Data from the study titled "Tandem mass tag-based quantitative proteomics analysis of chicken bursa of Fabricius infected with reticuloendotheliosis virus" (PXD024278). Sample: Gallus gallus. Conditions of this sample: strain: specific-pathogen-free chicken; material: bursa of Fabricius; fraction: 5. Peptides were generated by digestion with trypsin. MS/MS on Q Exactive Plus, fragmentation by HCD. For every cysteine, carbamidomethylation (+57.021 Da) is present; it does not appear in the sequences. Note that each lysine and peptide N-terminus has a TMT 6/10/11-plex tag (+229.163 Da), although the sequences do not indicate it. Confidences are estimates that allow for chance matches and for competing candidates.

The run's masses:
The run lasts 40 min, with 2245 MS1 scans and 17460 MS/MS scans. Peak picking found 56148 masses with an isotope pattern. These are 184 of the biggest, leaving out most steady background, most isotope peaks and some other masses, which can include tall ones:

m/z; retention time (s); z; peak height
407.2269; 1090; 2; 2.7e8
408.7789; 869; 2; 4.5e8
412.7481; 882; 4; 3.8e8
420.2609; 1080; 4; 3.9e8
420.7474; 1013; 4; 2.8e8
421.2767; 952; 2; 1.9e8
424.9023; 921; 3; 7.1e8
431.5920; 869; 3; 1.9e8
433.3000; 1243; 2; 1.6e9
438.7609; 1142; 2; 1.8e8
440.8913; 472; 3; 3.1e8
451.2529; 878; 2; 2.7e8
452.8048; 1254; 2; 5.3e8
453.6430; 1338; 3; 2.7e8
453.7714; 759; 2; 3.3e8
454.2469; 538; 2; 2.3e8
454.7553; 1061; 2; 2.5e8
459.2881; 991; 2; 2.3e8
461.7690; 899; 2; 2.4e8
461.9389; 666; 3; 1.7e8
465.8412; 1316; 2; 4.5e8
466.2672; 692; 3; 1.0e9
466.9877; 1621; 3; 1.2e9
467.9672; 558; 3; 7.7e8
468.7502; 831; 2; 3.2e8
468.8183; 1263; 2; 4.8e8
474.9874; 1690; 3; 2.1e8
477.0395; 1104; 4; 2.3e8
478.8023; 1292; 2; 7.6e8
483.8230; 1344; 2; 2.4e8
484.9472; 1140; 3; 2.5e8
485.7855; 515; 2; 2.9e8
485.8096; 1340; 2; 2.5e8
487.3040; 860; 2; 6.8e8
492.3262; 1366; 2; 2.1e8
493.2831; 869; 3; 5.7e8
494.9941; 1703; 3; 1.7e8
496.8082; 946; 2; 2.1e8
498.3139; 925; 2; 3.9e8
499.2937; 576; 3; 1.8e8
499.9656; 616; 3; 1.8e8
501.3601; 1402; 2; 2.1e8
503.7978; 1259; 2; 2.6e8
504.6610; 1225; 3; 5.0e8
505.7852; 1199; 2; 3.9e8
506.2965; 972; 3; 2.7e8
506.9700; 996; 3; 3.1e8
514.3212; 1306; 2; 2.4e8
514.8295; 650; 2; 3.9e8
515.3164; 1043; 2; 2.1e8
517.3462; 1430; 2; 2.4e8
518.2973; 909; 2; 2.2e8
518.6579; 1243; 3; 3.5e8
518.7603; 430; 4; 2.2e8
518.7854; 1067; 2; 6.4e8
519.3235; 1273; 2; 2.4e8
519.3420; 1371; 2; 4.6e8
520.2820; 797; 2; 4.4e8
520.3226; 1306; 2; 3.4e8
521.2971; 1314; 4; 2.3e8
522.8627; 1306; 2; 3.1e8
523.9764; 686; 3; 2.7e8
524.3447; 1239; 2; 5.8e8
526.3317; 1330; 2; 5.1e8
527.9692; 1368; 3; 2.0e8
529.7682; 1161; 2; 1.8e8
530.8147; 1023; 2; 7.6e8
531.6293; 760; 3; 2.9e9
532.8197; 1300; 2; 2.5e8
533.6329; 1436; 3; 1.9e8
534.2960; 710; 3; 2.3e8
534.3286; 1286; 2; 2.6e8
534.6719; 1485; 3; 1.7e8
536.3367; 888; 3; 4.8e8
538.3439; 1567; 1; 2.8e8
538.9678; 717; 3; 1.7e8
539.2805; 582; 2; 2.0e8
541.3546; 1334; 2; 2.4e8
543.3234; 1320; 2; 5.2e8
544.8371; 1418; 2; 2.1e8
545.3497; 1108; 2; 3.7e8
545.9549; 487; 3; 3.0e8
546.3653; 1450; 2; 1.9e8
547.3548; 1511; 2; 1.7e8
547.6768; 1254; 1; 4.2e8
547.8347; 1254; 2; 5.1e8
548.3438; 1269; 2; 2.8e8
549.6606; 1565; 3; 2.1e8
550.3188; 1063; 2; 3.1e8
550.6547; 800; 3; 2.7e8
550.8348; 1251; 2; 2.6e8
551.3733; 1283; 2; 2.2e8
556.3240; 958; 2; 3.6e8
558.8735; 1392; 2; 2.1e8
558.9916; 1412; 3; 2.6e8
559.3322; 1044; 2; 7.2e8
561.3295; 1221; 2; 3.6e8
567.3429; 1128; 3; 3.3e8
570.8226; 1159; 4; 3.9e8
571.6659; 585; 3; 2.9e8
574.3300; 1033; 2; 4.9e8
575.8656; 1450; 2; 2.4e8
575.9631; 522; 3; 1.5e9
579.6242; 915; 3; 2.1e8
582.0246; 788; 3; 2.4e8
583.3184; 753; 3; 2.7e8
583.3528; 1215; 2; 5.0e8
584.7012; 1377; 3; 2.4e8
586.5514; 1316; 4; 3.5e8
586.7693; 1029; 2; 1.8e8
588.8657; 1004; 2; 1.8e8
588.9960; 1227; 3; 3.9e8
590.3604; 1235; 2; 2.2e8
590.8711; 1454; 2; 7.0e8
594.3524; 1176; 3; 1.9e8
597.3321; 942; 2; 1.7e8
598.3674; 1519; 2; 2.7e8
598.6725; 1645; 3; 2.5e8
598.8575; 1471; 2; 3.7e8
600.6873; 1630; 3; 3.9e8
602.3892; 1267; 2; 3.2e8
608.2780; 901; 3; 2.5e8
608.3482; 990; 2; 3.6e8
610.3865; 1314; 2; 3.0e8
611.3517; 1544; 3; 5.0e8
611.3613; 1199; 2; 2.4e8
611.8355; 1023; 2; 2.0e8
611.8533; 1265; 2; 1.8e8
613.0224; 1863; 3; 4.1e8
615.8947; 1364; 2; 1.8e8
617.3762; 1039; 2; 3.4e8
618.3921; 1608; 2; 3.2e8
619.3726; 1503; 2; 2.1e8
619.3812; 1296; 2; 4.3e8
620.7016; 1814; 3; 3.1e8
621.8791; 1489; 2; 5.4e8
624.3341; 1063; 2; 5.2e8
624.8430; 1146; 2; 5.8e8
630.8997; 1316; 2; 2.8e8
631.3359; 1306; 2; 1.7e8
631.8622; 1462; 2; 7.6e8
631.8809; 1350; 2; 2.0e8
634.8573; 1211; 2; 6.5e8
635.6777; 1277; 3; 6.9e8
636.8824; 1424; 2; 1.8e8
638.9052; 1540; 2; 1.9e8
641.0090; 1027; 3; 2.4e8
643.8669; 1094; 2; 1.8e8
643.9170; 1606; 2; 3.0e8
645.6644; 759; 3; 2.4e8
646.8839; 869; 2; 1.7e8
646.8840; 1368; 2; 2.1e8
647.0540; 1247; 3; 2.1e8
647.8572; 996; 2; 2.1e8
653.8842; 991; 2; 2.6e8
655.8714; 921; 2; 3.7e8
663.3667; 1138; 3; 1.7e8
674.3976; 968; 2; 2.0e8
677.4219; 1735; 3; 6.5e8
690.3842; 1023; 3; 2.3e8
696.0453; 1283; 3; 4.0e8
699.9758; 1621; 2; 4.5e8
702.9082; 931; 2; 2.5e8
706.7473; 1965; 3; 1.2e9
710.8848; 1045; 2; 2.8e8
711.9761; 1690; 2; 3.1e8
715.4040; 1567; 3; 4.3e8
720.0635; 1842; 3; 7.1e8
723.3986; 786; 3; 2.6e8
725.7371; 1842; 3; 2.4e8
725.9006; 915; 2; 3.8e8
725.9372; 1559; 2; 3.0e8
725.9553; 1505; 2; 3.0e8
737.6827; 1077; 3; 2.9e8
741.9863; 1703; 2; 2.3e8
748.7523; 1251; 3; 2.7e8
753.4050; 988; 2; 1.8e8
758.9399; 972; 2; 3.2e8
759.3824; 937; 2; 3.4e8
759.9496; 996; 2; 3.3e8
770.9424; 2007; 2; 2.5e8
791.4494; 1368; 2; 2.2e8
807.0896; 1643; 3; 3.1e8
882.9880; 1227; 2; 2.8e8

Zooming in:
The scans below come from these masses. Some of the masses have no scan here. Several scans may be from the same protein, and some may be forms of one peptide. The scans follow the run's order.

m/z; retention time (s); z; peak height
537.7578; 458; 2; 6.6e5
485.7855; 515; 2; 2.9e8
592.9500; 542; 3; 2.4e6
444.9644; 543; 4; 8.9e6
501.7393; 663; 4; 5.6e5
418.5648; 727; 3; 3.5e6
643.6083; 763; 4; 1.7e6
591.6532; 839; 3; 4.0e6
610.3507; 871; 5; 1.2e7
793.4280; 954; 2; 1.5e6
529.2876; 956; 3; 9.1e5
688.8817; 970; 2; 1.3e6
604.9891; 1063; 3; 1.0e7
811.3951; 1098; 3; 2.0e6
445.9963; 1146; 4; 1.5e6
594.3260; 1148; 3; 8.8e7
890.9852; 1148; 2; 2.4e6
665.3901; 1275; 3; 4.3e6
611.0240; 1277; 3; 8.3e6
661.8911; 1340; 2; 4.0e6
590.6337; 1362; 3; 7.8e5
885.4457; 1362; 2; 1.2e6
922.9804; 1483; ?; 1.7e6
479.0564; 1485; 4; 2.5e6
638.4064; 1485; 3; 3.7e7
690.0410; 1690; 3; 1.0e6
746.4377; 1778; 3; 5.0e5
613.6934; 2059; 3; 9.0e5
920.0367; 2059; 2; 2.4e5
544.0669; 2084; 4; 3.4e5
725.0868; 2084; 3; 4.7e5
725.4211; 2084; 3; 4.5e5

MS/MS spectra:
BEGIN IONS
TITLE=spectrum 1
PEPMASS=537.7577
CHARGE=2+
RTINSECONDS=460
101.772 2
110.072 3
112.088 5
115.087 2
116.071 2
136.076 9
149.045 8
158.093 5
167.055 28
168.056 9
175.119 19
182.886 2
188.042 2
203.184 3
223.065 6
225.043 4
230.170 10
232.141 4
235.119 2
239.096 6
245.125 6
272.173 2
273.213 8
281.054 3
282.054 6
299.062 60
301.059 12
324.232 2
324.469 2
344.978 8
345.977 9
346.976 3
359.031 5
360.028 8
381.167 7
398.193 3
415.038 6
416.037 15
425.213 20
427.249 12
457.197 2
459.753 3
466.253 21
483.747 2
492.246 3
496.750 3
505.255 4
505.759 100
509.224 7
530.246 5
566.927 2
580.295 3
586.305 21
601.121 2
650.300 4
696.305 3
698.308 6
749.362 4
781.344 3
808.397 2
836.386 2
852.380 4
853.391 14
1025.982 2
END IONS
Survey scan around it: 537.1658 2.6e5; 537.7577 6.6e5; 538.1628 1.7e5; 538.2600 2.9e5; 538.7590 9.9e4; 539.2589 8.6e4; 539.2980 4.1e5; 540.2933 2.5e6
Proposed sequence: M(+15.99)ASDYSR
Chance of being right: 0.90
Alternatives: none in contention
Source protein: HECT-type E3 ubiquitin transferase (HERC1, A0A8V1A1N8)
Peak annotations:
112.088 imm R-NH3
136.076 imm Y
158.093 y1-NH3
175.119 y1
230.170 intact tag
245.125 y2-NH3
425.213 y3
505.759 parent-CH4SO++
586.305 b4-CH4SO
650.300 b4
698.308 y6
749.362 b5-CH4SO

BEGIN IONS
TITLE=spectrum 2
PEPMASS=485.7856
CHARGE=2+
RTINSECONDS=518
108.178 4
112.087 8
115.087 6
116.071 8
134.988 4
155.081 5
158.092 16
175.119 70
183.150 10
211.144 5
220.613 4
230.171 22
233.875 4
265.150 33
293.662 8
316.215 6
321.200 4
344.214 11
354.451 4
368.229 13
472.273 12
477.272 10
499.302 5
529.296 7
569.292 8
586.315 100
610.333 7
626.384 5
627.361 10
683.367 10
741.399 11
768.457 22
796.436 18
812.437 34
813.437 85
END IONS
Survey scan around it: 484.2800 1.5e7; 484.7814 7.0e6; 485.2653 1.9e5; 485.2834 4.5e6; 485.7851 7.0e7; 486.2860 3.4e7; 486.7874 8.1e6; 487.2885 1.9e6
Proposed sequence: NQGGPIR
Chance of being right: 0.99
Alternatives: none in contention
Source protein: Adenylyl cyclase-associated protein (CAP1, A0A1D5Q032)
Peak annotations:
112.087 imm R-NH3
155.081 internal-GP
158.092 y1-NH3
175.119 y1
183.150 internal-PI-CO
211.144 internal-PI
230.171 intact tag
316.215 a1
344.214 b1
368.229 y3-NH3
472.273 b2
477.272 parent-NH3++
499.302 y5
529.296 b3
569.292 b4-NH3
586.315 b4
610.333 y6-NH3
627.361 y6
683.367 b5

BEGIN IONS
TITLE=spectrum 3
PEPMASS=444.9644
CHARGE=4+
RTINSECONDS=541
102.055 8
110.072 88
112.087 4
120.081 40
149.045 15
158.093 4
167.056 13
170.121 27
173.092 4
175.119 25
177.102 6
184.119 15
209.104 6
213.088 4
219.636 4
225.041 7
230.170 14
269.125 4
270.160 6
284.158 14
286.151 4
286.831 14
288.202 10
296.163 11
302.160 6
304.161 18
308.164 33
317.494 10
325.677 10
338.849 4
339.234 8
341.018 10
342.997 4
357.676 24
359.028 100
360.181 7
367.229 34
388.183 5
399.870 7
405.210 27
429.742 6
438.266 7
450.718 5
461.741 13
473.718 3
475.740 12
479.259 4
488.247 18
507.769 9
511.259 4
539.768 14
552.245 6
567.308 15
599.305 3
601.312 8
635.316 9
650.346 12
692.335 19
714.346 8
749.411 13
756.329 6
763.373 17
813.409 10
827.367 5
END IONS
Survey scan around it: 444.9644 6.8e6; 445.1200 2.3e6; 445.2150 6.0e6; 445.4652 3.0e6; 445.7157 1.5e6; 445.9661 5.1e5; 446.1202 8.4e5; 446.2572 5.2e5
Proposed sequence: HAEM(+15.99)VHAGFM(+15.99)TER
Chance of being right: 0.99
Alternatives: none in contention
Source protein: Adenylyl cyclase-associated protein (CAP1, A0A1D5Q032)
Peak annotations:
102.055 imm E
110.072 imm H
112.087 imm R-NH3
120.081 imm F
158.093 y1-NH3
175.119 y1
184.119 b1++
209.104 internal-HA
219.636 b2++
230.170 intact tag
284.158 b3++
286.151 y2-H2O
304.161 y2
317.494 b6+++
339.234 a1
357.676 b4++
360.181 b8+++
367.229 b1
388.183 y3-NH3
405.210 y3
438.266 b2
473.718 y8-H2O++
475.740 b6++
488.247 y4-CH4SO
511.259 b7++
539.768 b8++
552.245 y4
567.308 b3
635.316 y5-CH4SO
650.346 b4-CH4SO
692.335 y6-CH4SO
714.346 b4
749.411 b5-CH4SO
756.329 y6
763.373 y7-CH4SO
813.409 b5
827.367 y7

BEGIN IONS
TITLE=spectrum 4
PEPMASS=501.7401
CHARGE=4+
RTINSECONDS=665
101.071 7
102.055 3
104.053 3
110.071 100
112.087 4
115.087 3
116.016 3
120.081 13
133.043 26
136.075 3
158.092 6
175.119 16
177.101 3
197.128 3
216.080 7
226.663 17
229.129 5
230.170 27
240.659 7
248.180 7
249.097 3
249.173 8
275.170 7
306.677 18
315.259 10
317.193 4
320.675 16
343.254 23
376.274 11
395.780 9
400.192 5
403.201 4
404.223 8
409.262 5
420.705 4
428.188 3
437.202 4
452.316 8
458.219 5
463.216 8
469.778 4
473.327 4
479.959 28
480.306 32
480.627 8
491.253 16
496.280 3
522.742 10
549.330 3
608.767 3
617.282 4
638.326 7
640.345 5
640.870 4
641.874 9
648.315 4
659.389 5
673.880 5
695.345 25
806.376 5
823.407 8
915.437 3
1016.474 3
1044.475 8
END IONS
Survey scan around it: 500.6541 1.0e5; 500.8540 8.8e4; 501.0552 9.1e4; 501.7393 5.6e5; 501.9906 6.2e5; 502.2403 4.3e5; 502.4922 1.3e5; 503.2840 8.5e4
Proposed sequence: LHCMSGEHQGFSSAAR
Chance of being right: 0.99
Alternatives: none in contention
Source protein: Zinc finger protein 318 (ZNF318, A0A8V0XP78)
Peak annotations:
101.071 imm Q
102.055 imm E
104.053 imm M
110.071 imm H
112.087 imm R-NH3
120.081 imm F
133.043 imm C(cam)
158.092 y1-NH3
175.119 y1
229.129 y2-NH3
230.170 intact tag
240.659 b2++
315.259 a1
317.193 y3
320.675 b3++
343.254 b1
403.201 y8-H2O++
404.223 y4
420.705 b5-H2O++
437.202 b9+++
452.316 a2
458.219 b6++
480.306 b2
491.253 y5
522.742 b7++
608.767 y12-NH3++
617.282 y12++
638.326 y6
640.345 b3
695.345 y7
806.376 y8-NH3
823.407 y8
915.437 b6
1044.475 b7

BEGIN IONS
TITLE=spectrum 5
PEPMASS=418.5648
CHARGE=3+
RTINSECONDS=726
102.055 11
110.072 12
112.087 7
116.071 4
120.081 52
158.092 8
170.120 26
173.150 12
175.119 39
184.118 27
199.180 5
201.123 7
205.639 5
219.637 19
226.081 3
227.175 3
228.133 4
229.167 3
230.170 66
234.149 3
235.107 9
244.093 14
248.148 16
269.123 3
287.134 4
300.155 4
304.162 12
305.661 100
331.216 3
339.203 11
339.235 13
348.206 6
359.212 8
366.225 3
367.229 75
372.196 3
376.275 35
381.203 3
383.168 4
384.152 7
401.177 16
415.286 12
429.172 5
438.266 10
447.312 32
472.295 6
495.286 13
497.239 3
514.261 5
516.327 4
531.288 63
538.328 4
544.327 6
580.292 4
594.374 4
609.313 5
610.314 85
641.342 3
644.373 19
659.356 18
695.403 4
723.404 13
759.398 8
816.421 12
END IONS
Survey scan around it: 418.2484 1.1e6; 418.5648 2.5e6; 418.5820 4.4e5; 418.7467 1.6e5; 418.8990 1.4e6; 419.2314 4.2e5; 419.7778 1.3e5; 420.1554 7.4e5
Proposed sequence: HAGDLLNER
Chance of being right: 0.99
Alternatives: none in contention
Source protein: Nebulin (NEB, A0A8V0Y490)
Peak annotations:
102.055 imm E
110.072 imm H
112.087 imm R-NH3
158.092 y1-NH3
175.119 y1
184.118 b1++
199.180 internal-LL-CO
219.637 b2++
226.081 internal-NE-H2O
227.175 internal-LL
228.133 internal-LN
230.170 intact tag
244.093 internal-NE
248.148 b3++
287.134 y2-NH3
304.162 y2
305.661 b4++
339.235 a1
367.229 b1
401.177 y3-NH3
438.266 b2
495.286 b3
514.261 y4-NH3
531.288 y4
610.314 b4
644.373 y5
695.403 a5
723.404 b5
759.398 y6
816.421 y7

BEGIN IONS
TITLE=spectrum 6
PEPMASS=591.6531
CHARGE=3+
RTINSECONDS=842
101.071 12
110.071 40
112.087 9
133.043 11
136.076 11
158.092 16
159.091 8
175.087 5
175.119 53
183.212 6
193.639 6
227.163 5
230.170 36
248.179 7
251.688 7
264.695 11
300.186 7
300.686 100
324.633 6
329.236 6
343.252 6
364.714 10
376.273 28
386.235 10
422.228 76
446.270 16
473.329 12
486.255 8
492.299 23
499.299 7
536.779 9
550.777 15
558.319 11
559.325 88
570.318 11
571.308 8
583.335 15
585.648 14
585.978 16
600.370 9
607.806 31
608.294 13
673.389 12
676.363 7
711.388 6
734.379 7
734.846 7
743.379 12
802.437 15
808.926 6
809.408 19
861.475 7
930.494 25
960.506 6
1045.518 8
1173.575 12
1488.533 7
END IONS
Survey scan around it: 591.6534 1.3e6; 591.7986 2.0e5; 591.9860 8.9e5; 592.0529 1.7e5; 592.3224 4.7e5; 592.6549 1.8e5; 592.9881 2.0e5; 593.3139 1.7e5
Proposed sequence: RVDQDQENLTGLR
Chance of being right: 0.99
Alternatives: none in contention
Source protein: Nebulin (NEB, A0A8V0Y490)
Peak annotations:
101.071 imm Q
112.087 imm R-NH3
158.092 y1-NH3
175.119 y1
193.639 b1++
230.170 intact tag
300.686 b3++
364.714 b4++
422.228 b5++
446.270 y4
486.255 b6++
550.777 b7++
583.335 b3-NH3
585.648 parent-H2O+++
585.978 parent-NH3+++
600.370 b3
607.806 b8++
673.389 y6
711.388 b4-NH3
734.379 b11-H2O++
743.379 b11++
802.437 y7
930.494 y8
1045.518 y9
1173.575 y10

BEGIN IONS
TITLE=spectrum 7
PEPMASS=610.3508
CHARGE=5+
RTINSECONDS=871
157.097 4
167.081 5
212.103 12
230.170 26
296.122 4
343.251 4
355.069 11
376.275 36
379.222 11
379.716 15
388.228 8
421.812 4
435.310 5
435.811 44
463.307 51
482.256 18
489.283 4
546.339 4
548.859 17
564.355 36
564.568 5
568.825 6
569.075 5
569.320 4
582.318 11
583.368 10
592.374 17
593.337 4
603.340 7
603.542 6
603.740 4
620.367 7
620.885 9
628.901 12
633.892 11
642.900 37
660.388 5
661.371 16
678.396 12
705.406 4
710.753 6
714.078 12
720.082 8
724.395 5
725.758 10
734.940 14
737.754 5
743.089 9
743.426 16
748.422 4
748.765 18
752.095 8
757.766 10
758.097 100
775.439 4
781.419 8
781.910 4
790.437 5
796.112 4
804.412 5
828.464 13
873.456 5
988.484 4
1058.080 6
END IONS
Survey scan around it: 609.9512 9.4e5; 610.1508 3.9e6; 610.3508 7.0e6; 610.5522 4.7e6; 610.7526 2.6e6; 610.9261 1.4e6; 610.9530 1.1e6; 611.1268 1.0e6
Proposed sequence: LGIKPESTPSPHRPTTNPNTSK isolated at M+1
Chance of being right: 0.98
Alternatives: none in contention
Source protein: Cysteine and glycine-rich protein 2 (CSRP2, P50460)
Peak annotations:
212.103 internal-NP
230.170 intact tag
343.251 b1
376.275 y1
379.222 y5-H2O++
379.716 y5-NH3++
388.228 y5++
435.811 b4++
463.307 y2
546.339 y3-H2O
548.859 b6++
564.355 y3
583.368 b7-H2O++
592.374 b7++
620.367 b13+++
633.892 b8-H2O++
642.900 b8++
660.388 y4-H2O
661.371 y4-NH3
678.396 y4
720.082 b16+++
734.940 b10++
758.097 b17+++
781.419 y12-NH3++
828.464 b19+++
873.456 y14-NH3++

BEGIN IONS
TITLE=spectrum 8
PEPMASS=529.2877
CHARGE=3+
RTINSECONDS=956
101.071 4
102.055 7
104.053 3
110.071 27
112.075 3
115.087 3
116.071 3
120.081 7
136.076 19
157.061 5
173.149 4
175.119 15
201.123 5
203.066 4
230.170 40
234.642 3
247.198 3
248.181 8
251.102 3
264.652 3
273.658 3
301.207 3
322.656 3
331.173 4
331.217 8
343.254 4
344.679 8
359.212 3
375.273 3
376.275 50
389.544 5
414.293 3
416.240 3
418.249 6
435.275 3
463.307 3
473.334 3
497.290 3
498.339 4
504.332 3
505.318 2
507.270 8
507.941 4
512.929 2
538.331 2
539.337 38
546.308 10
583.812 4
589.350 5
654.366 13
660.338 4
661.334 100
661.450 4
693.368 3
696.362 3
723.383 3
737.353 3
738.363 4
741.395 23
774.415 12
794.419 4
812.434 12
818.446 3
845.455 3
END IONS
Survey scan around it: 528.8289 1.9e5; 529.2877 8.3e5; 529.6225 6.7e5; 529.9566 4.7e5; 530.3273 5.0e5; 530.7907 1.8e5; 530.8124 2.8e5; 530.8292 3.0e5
Proposed sequence: TSQDIASDYK
Chance of being right: 0.99
Alternatives: none in contention
Source protein: Nebulin (NEB, A0A8V0Y490)
Peak annotations:
101.071 imm Q
136.076 imm Y
203.066 internal-SD
230.170 intact tag
331.217 b1
376.275 y1
418.249 b2
539.337 y2
546.308 b3
654.366 y3
661.334 b4
723.383 y4-H2O
741.395 y4
774.415 b5
794.419 y5-H2O
812.434 y5
845.455 b6

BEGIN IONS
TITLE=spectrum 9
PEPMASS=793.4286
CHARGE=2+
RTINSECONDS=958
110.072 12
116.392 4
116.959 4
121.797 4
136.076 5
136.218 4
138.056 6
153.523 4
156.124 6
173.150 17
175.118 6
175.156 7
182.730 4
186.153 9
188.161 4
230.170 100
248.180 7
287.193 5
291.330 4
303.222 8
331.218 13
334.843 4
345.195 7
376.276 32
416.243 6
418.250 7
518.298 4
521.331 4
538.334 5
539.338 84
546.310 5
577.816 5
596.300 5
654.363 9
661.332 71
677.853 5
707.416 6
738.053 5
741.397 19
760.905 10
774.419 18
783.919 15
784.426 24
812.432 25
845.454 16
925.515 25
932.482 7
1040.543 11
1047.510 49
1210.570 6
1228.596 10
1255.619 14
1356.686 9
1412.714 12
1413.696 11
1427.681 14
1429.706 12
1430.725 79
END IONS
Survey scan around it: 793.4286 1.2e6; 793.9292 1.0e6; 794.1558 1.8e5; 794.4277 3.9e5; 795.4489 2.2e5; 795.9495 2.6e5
Same neutral mass as scan 8, in a different charge state and at about the same time. The peaks in common include scan 8's b4, b5, b6, y1, y2, y3, y4 and y5.
Proposed sequence: TSQDIASDYK
Chance of being right: 0.99
Alternatives: none in contention
Source protein: Nebulin (NEB, A0A8V0Y490)
Peak annotations:
136.076 imm Y
230.170 intact tag
303.222 a1
331.218 b1
376.276 y1
418.250 b2
539.338 y2
546.310 b3
654.363 y3
661.332 b4
741.397 y4
774.419 b5
784.426 parent-H2O++
812.432 y5
845.454 b6
925.515 y6
932.482 b7
1040.543 y7
1047.510 b8
1210.570 b9
1255.619 y9

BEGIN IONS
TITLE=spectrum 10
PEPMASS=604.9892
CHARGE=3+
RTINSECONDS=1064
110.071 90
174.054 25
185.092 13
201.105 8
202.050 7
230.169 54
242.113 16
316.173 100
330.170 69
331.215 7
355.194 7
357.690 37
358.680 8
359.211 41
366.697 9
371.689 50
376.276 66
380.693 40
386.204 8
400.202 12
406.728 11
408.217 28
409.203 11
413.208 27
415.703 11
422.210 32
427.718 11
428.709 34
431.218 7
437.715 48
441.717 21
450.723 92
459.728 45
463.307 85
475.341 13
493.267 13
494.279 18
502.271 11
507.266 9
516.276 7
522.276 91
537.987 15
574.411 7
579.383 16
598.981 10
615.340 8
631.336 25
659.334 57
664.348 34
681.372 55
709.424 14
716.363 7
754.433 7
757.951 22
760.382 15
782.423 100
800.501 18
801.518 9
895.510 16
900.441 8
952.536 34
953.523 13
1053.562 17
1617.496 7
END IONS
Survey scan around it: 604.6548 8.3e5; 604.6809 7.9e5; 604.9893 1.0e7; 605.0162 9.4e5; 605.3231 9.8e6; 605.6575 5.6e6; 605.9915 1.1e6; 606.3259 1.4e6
Proposed sequence: EYHTTGLTW(+31.99)SK
Chance of being right: 0.90
Alternatives: none in contention
Source protein: Adenylyl cyclase-associated protein (CAP1, A0A1D5Q032)
Peak annotations:
110.071 imm H
230.169 intact tag
330.170 b3++
331.215 a1
359.211 b1
371.689 b4-H2O++
376.276 y1
380.693 b4++
422.210 b5-H2O++
431.218 b5++
450.723 b6-H2O++
459.728 b6++
463.307 y2
494.279 a2
507.266 b7-H2O++
516.276 b7++
522.276 b2
598.981 parent-H2O+++
631.336 a3
659.334 b3
664.348 y3-NH3
681.372 y3
760.382 b4
782.423 y4
895.510 y5
900.441 b6-H2O
952.536 y6

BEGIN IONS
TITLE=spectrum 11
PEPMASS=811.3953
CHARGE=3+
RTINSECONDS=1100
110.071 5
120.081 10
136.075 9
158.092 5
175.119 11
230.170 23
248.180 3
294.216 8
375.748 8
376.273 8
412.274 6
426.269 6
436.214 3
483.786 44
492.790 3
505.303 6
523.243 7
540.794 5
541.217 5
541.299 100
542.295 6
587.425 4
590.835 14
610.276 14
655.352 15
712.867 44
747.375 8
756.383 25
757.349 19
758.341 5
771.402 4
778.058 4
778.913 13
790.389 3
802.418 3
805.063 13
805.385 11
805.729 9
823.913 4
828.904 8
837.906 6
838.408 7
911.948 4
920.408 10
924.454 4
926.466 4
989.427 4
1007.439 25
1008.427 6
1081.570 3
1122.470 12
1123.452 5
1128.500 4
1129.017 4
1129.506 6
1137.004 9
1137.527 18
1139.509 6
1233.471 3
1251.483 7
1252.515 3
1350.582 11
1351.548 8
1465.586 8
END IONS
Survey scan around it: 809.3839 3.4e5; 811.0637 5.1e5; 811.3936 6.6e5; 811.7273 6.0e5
Proposed sequence: KYTDDVEDSYFSSSSSR isolated at M+1
Chance of being right: 0.99
Alternatives: none in contention
Source protein: ADP-ribosylation factor GTPase-activating protein 3 (ARFGAP3, A0A8V0YLF1)
Peak annotations:
120.081 imm F
136.075 imm Y
158.092 y1-NH3
175.119 y1
230.170 intact tag
294.216 b1++
375.748 b2++
426.269 b3++
436.214 y4
483.786 b4++
523.243 y5
541.299 b5++
587.425 b1
590.835 b6++
610.276 y6
655.352 b7++
712.867 b8++
747.375 b9-H2O++
756.383 b9++
757.349 y7
805.063 parent-H2O+++
805.385 parent-NH3+++
828.904 b10-H2O++
837.906 b10++
838.408 b10++ 13C
920.408 y8
989.427 y9-H2O
1007.439 y9
1122.470 y10
1129.017 b16++
1350.582 y12
1465.586 y13

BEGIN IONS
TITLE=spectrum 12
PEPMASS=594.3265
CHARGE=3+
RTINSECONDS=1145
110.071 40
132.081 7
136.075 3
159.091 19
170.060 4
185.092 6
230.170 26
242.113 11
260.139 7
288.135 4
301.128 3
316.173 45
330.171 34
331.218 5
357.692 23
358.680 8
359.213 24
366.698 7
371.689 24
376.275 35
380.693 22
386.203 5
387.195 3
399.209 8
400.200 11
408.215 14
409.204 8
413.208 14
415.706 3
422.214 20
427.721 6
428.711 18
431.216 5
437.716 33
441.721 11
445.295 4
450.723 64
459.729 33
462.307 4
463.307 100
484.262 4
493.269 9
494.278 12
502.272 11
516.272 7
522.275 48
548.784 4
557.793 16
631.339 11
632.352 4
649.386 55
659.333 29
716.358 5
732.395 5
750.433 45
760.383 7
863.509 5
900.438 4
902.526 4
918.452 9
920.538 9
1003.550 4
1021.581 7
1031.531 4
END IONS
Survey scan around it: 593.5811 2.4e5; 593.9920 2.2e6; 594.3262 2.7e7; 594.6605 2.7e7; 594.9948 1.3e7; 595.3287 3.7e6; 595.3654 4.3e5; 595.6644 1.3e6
Relative to scan 10, this peptide measures about 31.99 Da lighter. The peaks in common include scan 10's b3++, b4, b4++, b5++, b6++, b7++, y1 and y2. Moved by the same mass: that scan's y3 to 649.386, y4 to 750.433, y5 to 863.509, y6 to 920.538.
Proposed sequence: EYHTTGLTWSK
Chance of being right: 0.99
Alternatives: none in contention
Source protein: Adenylyl cyclase-associated protein (CAP1, A0A1D5Q032)
Peak annotations:
110.071 imm H
136.075 imm Y
159.091 imm W
230.170 intact tag
260.139 internal-TW-CO
288.135 internal-TW
301.128 internal-YH
330.171 b3++
331.218 a1
359.213 b1
371.689 b4-H2O++
376.275 y1
380.693 b4++
422.214 b5-H2O++
431.216 b5++
445.295 y2-H2O
450.723 b6-H2O++
459.729 b6++
463.307 y2
494.278 a2
516.272 b7++
522.275 b2
557.793 b8-H2O++
631.339 a3
649.386 y3
659.333 b3
750.433 y4
760.383 b4
863.509 y5
900.438 b6-H2O
902.526 y6-H2O
918.452 b6
920.538 y6
1021.581 y7
1031.531 b7

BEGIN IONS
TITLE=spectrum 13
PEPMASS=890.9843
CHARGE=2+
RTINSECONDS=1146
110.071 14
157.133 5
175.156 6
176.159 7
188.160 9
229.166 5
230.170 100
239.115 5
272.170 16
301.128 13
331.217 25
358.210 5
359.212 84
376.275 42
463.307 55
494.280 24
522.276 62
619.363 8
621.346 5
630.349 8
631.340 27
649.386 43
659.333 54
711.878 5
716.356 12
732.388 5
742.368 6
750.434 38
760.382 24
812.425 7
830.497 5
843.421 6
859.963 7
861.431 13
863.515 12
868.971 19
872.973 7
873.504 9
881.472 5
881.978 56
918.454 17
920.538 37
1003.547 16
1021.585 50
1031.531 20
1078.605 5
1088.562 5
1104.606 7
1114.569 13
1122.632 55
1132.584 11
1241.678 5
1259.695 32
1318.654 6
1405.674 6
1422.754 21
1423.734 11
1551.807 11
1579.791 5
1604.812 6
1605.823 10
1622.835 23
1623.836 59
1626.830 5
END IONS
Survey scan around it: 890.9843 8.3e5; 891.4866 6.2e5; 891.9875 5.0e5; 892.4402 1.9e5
Same neutral mass as scan 12, at another charge and at about the same time. The peaks in common include that scan's b7, y1, y2, y3, y4, y5, y6 and y7.
Proposed sequence: EYHTTGLTWSK
Chance of being right: 0.99
Alternatives: none in contention
Source protein: Adenylyl cyclase-associated protein (CAP1, A0A1D5Q032)
Peak annotations:
110.071 imm H
230.170 intact tag
239.115 internal-HT
301.128 internal-YH
331.217 a1
359.212 b1
376.275 y1
463.307 y2
494.280 a2
522.276 b2
621.346 y9-H2O++
630.349 y9++
631.340 a3
649.386 y3
659.333 b3
711.878 y10++
732.388 a4
742.368 b4-H2O
750.434 y4
760.382 b4
843.421 b5-H2O
861.431 b5
863.515 y5
881.978 parent-H2O++
918.454 b6
920.538 y6
1021.585 y7
1031.531 b7
1114.569 b8-H2O
1122.632 y8
1132.584 b8
1241.678 y9-H2O
1259.695 y9
1318.654 b9
1422.754 y10

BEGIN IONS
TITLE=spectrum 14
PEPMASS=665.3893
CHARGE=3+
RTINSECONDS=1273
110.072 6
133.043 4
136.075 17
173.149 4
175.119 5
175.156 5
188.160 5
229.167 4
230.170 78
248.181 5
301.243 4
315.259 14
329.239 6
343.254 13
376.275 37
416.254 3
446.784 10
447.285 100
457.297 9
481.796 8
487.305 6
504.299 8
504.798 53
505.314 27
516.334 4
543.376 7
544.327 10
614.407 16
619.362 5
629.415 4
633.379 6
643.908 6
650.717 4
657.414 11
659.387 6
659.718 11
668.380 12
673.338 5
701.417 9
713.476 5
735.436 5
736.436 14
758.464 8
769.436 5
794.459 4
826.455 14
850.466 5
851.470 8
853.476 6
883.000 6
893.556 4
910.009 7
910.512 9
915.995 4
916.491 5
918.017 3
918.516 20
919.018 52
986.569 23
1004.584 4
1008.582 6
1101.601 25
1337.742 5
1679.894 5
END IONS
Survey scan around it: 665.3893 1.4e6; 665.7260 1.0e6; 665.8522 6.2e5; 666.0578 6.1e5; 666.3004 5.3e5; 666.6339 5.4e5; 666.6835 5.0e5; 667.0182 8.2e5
Proposed sequence: INSITLDN(+0.98)CKK
Chance of being right: 0.75
Alternatives: INSITIDN(+0.98)CKK 0.20
The I/L forms fit the peaks equally well.
Source protein: Adenylyl cyclase-associated protein (CAP1, A0A1D5Q032)
Peak annotations for the first candidate:
133.043 imm C(cam)
230.170 intact tag
315.259 a1
343.254 b1
376.275 y1
447.285 y3++
457.297 b2
504.798 y4++
516.334 a3
544.327 b3
629.415 a4
657.414 b4
659.387 parent-H2O+++
659.718 parent-NH3+++
758.464 b5
769.436 y9++
826.455 y10++
893.556 y3
986.569 b7
1008.582 y4
1101.601 b8
1337.742 y7

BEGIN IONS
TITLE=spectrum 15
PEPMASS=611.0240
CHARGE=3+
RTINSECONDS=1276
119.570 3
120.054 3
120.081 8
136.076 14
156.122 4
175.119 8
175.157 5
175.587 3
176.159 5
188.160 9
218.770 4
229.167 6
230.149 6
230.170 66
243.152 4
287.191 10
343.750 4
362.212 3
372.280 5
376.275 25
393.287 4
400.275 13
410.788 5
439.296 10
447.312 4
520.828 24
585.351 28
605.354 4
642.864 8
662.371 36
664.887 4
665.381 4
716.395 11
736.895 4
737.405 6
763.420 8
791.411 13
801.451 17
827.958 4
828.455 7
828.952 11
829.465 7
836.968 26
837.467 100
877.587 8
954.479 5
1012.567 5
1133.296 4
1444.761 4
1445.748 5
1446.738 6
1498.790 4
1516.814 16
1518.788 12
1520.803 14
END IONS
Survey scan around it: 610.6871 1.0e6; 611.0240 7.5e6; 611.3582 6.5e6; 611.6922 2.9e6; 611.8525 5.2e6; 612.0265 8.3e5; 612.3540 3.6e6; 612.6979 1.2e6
Proposed sequence: GLFDEYGSKK
Chance of being right: 0.99
Alternatives: none in contention
Source protein: Endoplasmin (HSP90B1, P08110)
Peak annotations:
120.081 imm F
136.076 imm Y
230.170 intact tag
287.191 b1
372.280 a2
376.275 y1
400.275 b2
410.788 y3++
439.296 y4++
520.828 y5++
585.351 y6++
605.354 parent-NH3+++
642.864 y7++
662.371 b4
665.381 internal-YGSK
716.395 y8++
763.420 a5
791.411 b5
877.587 y4
954.479 b6

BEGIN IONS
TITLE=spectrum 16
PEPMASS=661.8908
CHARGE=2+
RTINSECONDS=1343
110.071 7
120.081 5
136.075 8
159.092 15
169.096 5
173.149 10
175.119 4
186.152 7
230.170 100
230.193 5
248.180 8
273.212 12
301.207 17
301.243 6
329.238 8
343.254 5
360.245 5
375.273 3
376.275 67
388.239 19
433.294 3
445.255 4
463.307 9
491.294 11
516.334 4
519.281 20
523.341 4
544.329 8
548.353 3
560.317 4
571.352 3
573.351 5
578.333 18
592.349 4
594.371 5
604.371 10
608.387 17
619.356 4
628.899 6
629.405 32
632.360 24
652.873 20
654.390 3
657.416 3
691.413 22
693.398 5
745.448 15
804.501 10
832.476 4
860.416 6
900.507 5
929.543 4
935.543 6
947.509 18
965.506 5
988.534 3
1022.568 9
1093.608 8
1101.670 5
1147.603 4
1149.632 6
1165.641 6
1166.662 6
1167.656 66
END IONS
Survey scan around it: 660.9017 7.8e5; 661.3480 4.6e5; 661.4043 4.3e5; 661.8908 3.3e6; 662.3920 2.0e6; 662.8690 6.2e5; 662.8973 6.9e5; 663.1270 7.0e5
Proposed sequence: ASMILSDK
Chance of being right: 0.99
Alternatives: none in contention
Source protein: Nebulin (NEB, A0A8V0Y490)
Peak annotations:
230.170 intact tag
273.212 a1
301.207 b1
360.245 a2
376.275 y1
388.239 b2
491.294 y2
519.281 b3
560.317 y3-H2O
578.333 y3
604.371 a4
632.360 b4
652.873 parent-H2O++
691.413 y4
745.448 b5
804.501 y5
832.476 b6
935.543 y6
947.509 b7
1022.568 y7

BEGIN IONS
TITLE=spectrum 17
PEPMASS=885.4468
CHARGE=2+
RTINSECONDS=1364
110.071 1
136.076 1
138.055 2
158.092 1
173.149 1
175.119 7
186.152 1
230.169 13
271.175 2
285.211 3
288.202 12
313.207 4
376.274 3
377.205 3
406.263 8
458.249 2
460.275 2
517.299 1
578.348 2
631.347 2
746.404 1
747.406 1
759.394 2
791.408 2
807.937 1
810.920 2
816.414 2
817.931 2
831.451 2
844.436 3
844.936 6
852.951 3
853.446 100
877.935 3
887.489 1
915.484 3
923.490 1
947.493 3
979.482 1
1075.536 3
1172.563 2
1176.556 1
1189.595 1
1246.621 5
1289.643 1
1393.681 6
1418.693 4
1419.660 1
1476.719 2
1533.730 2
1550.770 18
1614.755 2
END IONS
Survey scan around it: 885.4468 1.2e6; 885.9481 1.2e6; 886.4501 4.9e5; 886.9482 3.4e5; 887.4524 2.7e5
Proposed sequence: M(+15.99)FGNQGVCTLEIR
Chance of being right: 0.99
Alternatives: none in contention
Source protein: Myosin binding protein C1 (A0A8V0YA44)
Peak annotations:
158.092 y1-NH3
175.119 y1
230.169 intact tag
271.175 y2-NH3
288.202 y2
377.205 b1
460.275 b2-CH4SO
517.299 b3-CH4SO
759.394 b5-CH4SO
791.408 y6
816.414 b6-CH4SO
853.446 parent-CH4SO++
915.484 b7-CH4SO
947.493 y8
979.482 b7
1172.563 y10-NH3
1176.556 b9-CH4SO
1189.595 y10
1246.621 y11
1289.643 b10-CH4SO
1393.681 y12
1418.693 b11-CH4SO

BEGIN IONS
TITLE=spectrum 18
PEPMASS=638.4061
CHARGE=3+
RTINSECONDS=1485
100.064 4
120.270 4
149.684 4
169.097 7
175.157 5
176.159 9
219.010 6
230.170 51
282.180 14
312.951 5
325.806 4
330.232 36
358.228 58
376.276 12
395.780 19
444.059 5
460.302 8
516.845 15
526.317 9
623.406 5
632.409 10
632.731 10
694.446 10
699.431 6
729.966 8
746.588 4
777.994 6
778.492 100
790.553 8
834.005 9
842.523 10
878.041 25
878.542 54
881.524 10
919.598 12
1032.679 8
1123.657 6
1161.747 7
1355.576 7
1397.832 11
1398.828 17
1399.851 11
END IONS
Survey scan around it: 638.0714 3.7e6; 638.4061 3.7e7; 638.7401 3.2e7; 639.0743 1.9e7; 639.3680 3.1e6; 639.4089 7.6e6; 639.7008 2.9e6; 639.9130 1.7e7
Proposed sequence: QPALLELEGKK
Chance of being right: 0.99
Alternatives: none in contention
Source protein: Adenylyl cyclase-associated protein (CAP1, A0A1D5Q032)
Peak annotations:
169.097 internal-PA
230.170 intact tag
282.180 internal-PAL
330.232 a1
358.228 b1
376.276 y1
395.780 y3++
460.302 y4++
516.845 y5++
526.317 b3
632.409 parent-H2O+++
632.731 parent-NH3+++
694.446 y8++
729.966 y9++
778.492 y10++
790.553 y3
881.524 b6
919.598 y4
1032.679 y5
1123.657 b8

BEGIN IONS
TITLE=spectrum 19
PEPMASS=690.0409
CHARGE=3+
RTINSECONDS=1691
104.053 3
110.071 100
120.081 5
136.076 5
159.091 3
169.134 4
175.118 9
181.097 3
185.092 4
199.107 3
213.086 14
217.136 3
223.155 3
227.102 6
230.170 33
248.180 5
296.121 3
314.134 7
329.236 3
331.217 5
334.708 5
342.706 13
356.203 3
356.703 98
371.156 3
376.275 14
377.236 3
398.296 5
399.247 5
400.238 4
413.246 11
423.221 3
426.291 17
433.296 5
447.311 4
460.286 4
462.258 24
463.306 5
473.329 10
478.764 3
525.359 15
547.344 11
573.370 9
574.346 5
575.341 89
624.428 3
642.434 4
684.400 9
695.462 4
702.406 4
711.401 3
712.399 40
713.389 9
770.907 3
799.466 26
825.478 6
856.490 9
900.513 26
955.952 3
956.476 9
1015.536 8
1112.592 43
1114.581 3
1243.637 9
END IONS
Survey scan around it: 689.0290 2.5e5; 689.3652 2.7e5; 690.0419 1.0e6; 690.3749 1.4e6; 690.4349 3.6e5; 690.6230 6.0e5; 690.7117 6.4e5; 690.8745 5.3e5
Proposed sequence: TMIHIMPDTPEITLAR
Chance of being right: 0.99
Alternatives: none in contention
Source protein: Nebulin (NEB, A0A8V0Y490)
Peak annotations:
104.053 imm M
110.071 imm H
175.118 y1
181.097 internal-TP-H2O
185.092 internal-PD-CO
199.107 internal-TP
213.086 internal-PD
227.102 internal-PE
230.170 intact tag
296.121 internal-PDT-H2O
314.134 internal-PDT
331.217 b1
342.706 y6-H2O++
356.703 b4++
400.238 y7++
413.246 b5++
460.286 y4
462.258 b2
478.764 b6++
547.344 a3
573.370 y5
575.341 b3
684.400 y6-H2O
702.406 y6
712.399 b4
799.466 y7
825.478 b5
900.513 y8
1015.536 y9
1112.592 y10
1243.637 y11

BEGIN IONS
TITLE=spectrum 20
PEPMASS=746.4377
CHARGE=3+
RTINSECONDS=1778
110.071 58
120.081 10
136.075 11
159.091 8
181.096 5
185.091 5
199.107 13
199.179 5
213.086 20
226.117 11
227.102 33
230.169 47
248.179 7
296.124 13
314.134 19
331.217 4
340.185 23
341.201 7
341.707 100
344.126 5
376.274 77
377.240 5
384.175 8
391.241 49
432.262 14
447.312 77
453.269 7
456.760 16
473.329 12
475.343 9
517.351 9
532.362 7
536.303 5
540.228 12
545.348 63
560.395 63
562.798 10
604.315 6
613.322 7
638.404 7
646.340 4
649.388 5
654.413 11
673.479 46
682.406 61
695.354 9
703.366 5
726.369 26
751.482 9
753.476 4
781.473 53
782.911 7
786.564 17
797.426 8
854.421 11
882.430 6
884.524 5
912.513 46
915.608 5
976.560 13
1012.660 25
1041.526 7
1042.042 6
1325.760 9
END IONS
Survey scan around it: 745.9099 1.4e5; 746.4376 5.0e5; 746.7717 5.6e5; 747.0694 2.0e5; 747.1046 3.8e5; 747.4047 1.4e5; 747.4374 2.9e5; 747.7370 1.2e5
Proposed sequence: TTIHVMPDTPEILLAK
Chance of being right: 0.99
Alternatives: none in contention
Source protein: Nebulin (NEB, A0A8V0Y490)
Peak annotations:
110.071 imm H
181.096 internal-TP-H2O
185.091 internal-PD-CO
199.107 internal-TP
213.086 internal-PD
227.102 internal-PE
230.169 intact tag
296.124 internal-PDT-H2O
314.134 internal-PDT
331.217 b1
340.185 internal-PEI
341.707 b4++
344.126 internal-MPD
376.274 y1
391.241 b5++
432.262 b2
447.312 y2
453.269 internal-PEIL
456.760 b6++
517.351 a3
540.228 internal-PDTPE
545.348 b3
560.395 y3
562.798 b8++
604.315 b9-H2O++
613.322 b9++
654.413 a4
673.479 y4
682.406 b4
726.369 b11++
753.476 a5
781.473 b5
782.911 b12++
786.564 y5
884.524 a6
912.513 b6
915.608 y6
1012.660 y7

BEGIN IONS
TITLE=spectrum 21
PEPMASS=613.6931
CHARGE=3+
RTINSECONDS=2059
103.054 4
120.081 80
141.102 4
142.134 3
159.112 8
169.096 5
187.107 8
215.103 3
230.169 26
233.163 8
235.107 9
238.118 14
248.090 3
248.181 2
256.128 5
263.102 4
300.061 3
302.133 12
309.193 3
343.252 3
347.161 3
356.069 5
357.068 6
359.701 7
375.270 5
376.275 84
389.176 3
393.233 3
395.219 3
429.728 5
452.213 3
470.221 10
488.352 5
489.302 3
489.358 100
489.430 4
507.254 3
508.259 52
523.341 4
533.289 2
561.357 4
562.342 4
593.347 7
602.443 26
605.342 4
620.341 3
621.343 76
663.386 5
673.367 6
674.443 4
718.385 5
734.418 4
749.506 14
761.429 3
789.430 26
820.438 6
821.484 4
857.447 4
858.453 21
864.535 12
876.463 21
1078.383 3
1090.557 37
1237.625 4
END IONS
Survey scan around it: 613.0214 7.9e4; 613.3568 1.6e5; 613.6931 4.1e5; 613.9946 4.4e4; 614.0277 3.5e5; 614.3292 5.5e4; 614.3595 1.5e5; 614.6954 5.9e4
Proposed sequence: YDIPASVDFILK
Chance of being right: 0.99
Alternatives: none in contention
Source protein: Lipase (LIPA, A0A8V0ZBM1)
Peak annotations:
120.081 imm F
141.102 internal-PA-CO
159.112 internal-SV-CO
169.096 internal-PA
187.107 internal-SV
215.103 internal-VD
230.169 intact tag
235.107 internal-DF-CO
238.118 internal-PAS-H2O
256.128 internal-PAS
263.102 internal-DF
302.133 internal-SVD
376.275 y1
393.233 b1
470.221 internal-PASVD
489.358 y2
508.259 b2
593.347 a3
602.443 y3
621.343 b3
749.506 y4
789.430 b5
858.453 b6-H2O
864.535 y5
876.463 b6
1090.557 b8
1237.625 b9

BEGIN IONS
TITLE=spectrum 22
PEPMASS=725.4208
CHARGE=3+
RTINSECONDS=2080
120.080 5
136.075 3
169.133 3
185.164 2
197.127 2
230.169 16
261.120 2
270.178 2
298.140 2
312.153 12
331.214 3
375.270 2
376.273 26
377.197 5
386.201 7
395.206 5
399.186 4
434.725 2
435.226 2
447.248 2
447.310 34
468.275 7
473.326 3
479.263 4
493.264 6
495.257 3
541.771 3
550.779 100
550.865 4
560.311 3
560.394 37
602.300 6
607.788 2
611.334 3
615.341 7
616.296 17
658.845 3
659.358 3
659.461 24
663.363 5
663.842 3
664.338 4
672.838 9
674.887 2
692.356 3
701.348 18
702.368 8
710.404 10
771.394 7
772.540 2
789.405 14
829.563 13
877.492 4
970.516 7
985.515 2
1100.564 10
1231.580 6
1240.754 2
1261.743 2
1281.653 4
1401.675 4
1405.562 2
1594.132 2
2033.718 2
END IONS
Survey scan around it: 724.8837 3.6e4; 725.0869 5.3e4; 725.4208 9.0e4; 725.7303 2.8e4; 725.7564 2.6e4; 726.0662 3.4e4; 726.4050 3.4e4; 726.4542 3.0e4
Proposed sequence: THFSSPVDMLGIVLAK isolated at M+1
Chance of being right: 0.99
Alternatives: none in contention
Source protein: Nebulin (NEB, A0A8V0Y490)
Peak annotations:
120.080 imm F
169.133 internal-PV-CO
197.127 internal-PV
230.169 intact tag
270.178 internal-GIV
312.153 internal-PVD
331.214 b1
376.273 y1
386.201 b5-H2O++
395.206 b5++
399.186 internal-SPVD
434.725 b6-H2O++
435.226 b6-H2O++ 13C
447.310 y2
468.275 b2
493.264 b7++
541.771 b8-H2O++
550.779 b8++
560.394 y3
615.341 b3
616.296 b9++
659.461 y4
663.842 b10-H2O++
664.338 b10-H2O++ 13C
672.838 b10++
692.356 b11-H2O++
701.348 b11++
702.368 b4
771.394 b5-H2O
772.540 y5
789.405 b5
829.563 y6
985.515 b7
1100.564 b8
1231.580 b9
1401.675 b11

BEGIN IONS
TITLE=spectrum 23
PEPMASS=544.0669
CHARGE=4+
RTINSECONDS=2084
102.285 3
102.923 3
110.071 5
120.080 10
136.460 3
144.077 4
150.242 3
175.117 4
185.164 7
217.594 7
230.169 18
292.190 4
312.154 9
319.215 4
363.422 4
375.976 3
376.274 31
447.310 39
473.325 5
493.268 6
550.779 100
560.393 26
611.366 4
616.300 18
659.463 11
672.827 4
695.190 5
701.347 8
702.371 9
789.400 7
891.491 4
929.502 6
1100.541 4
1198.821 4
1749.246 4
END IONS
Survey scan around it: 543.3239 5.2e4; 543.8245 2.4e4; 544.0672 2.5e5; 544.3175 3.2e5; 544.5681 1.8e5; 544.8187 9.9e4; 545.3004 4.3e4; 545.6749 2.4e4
Proposed sequence: THFSSPVDMLGIVLAK
Chance of being right: 0.99
Alternatives: none in contention
Source protein: Nebulin (NEB, A0A8V0Y490)
Peak annotations:
110.071 imm H
120.080 imm F
230.169 intact tag
312.154 internal-PVD
376.274 y1
447.310 y2
493.268 b7++
550.779 b8++
560.393 y3
616.300 b9++
659.463 y4
701.347 b11++
702.371 b4
789.400 b5
1100.541 b8

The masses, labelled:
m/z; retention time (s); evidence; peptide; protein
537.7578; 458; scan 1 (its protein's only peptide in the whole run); M(+15.99)ASDYSR; HERC1 (rests on one peptide)
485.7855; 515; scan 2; NQGGPIR; CAP1
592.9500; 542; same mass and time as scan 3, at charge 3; HAEM(+15.99)VHAGFM(+15.99)TER; CAP1
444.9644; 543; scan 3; HAEM(+15.99)VHAGFM(+15.99)TER; CAP1
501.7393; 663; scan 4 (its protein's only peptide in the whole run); LHCMSGEHQGFSSAAR; ZNF318 (rests on one peptide)
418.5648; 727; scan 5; HAGDLLNER; NEB
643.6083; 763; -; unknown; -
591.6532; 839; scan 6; RVDQDQENLTGLR; NEB
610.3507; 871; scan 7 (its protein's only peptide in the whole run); LGIKPESTPSPHRPTTNPNTSK isolated at M+1; CSRP2 (rests on one peptide)
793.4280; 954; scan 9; TSQDIASDYK; NEB
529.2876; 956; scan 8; TSQDIASDYK; NEB
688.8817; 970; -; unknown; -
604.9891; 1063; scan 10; EYHTTGLTW(+31.99)SK; CAP1
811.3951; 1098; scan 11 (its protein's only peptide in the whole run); KYTDDVEDSYFSSSSSR isolated at M+1; ARFGAP3 (rests on one peptide)
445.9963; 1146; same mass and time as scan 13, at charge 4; EYHTTGLTWSK; CAP1
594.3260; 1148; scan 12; EYHTTGLTWSK; CAP1
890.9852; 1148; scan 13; EYHTTGLTWSK; CAP1
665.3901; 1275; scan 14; INSITLDN(+0.98)CKK (I or L uncertain); CAP1
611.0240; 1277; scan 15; GLFDEYGSKK; HSP90B1
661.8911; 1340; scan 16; ASMILSDK; NEB
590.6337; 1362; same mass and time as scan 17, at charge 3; M(+15.99)FGNQGVCTLEIR; Myosin binding protein C1 (A0A8V0YA44)
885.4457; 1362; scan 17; M(+15.99)FGNQGVCTLEIR; Myosin binding protein C1 (A0A8V0YA44)
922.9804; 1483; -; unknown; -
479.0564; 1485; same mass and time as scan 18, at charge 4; QPALLELEGKK; CAP1
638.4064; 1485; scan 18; QPALLELEGKK; CAP1
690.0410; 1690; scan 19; TMIHIMPDTPEITLAR; NEB
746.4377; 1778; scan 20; TTIHVMPDTPEILLAK; NEB
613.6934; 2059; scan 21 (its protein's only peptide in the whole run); YDIPASVDFILK; LIPA (rests on one peptide)
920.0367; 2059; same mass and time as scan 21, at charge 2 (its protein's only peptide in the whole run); YDIPASVDFILK; LIPA (rests on one peptide)
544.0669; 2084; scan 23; THFSSPVDMLGIVLAK; NEB
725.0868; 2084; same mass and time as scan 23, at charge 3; THFSSPVDMLGIVLAK; NEB
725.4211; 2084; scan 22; THFSSPVDMLGIVLAK isolated at M+1; NEB

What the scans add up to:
- Scans 2, 3, 10, 12, 13, 14 and 18: 5 peptides of Adenylyl cyclase-associated protein (CAP1, A0A1D5Q032). These scans cover residues 65-77, 192-202, 281-287, 312-322 and 361-371 of its 469 residues.
- Scans 5, 6, 8, 9, 16, 19, 20, 22 and 23: 7 peptides of Nebulin (NEB, A0A8V0Y490). These scans cover residues 1083-1092, 1871-1886, 1954-1961, 2734-2749, 3706-3721, 3896-3904 and 6185-6197 of its 6369 residues.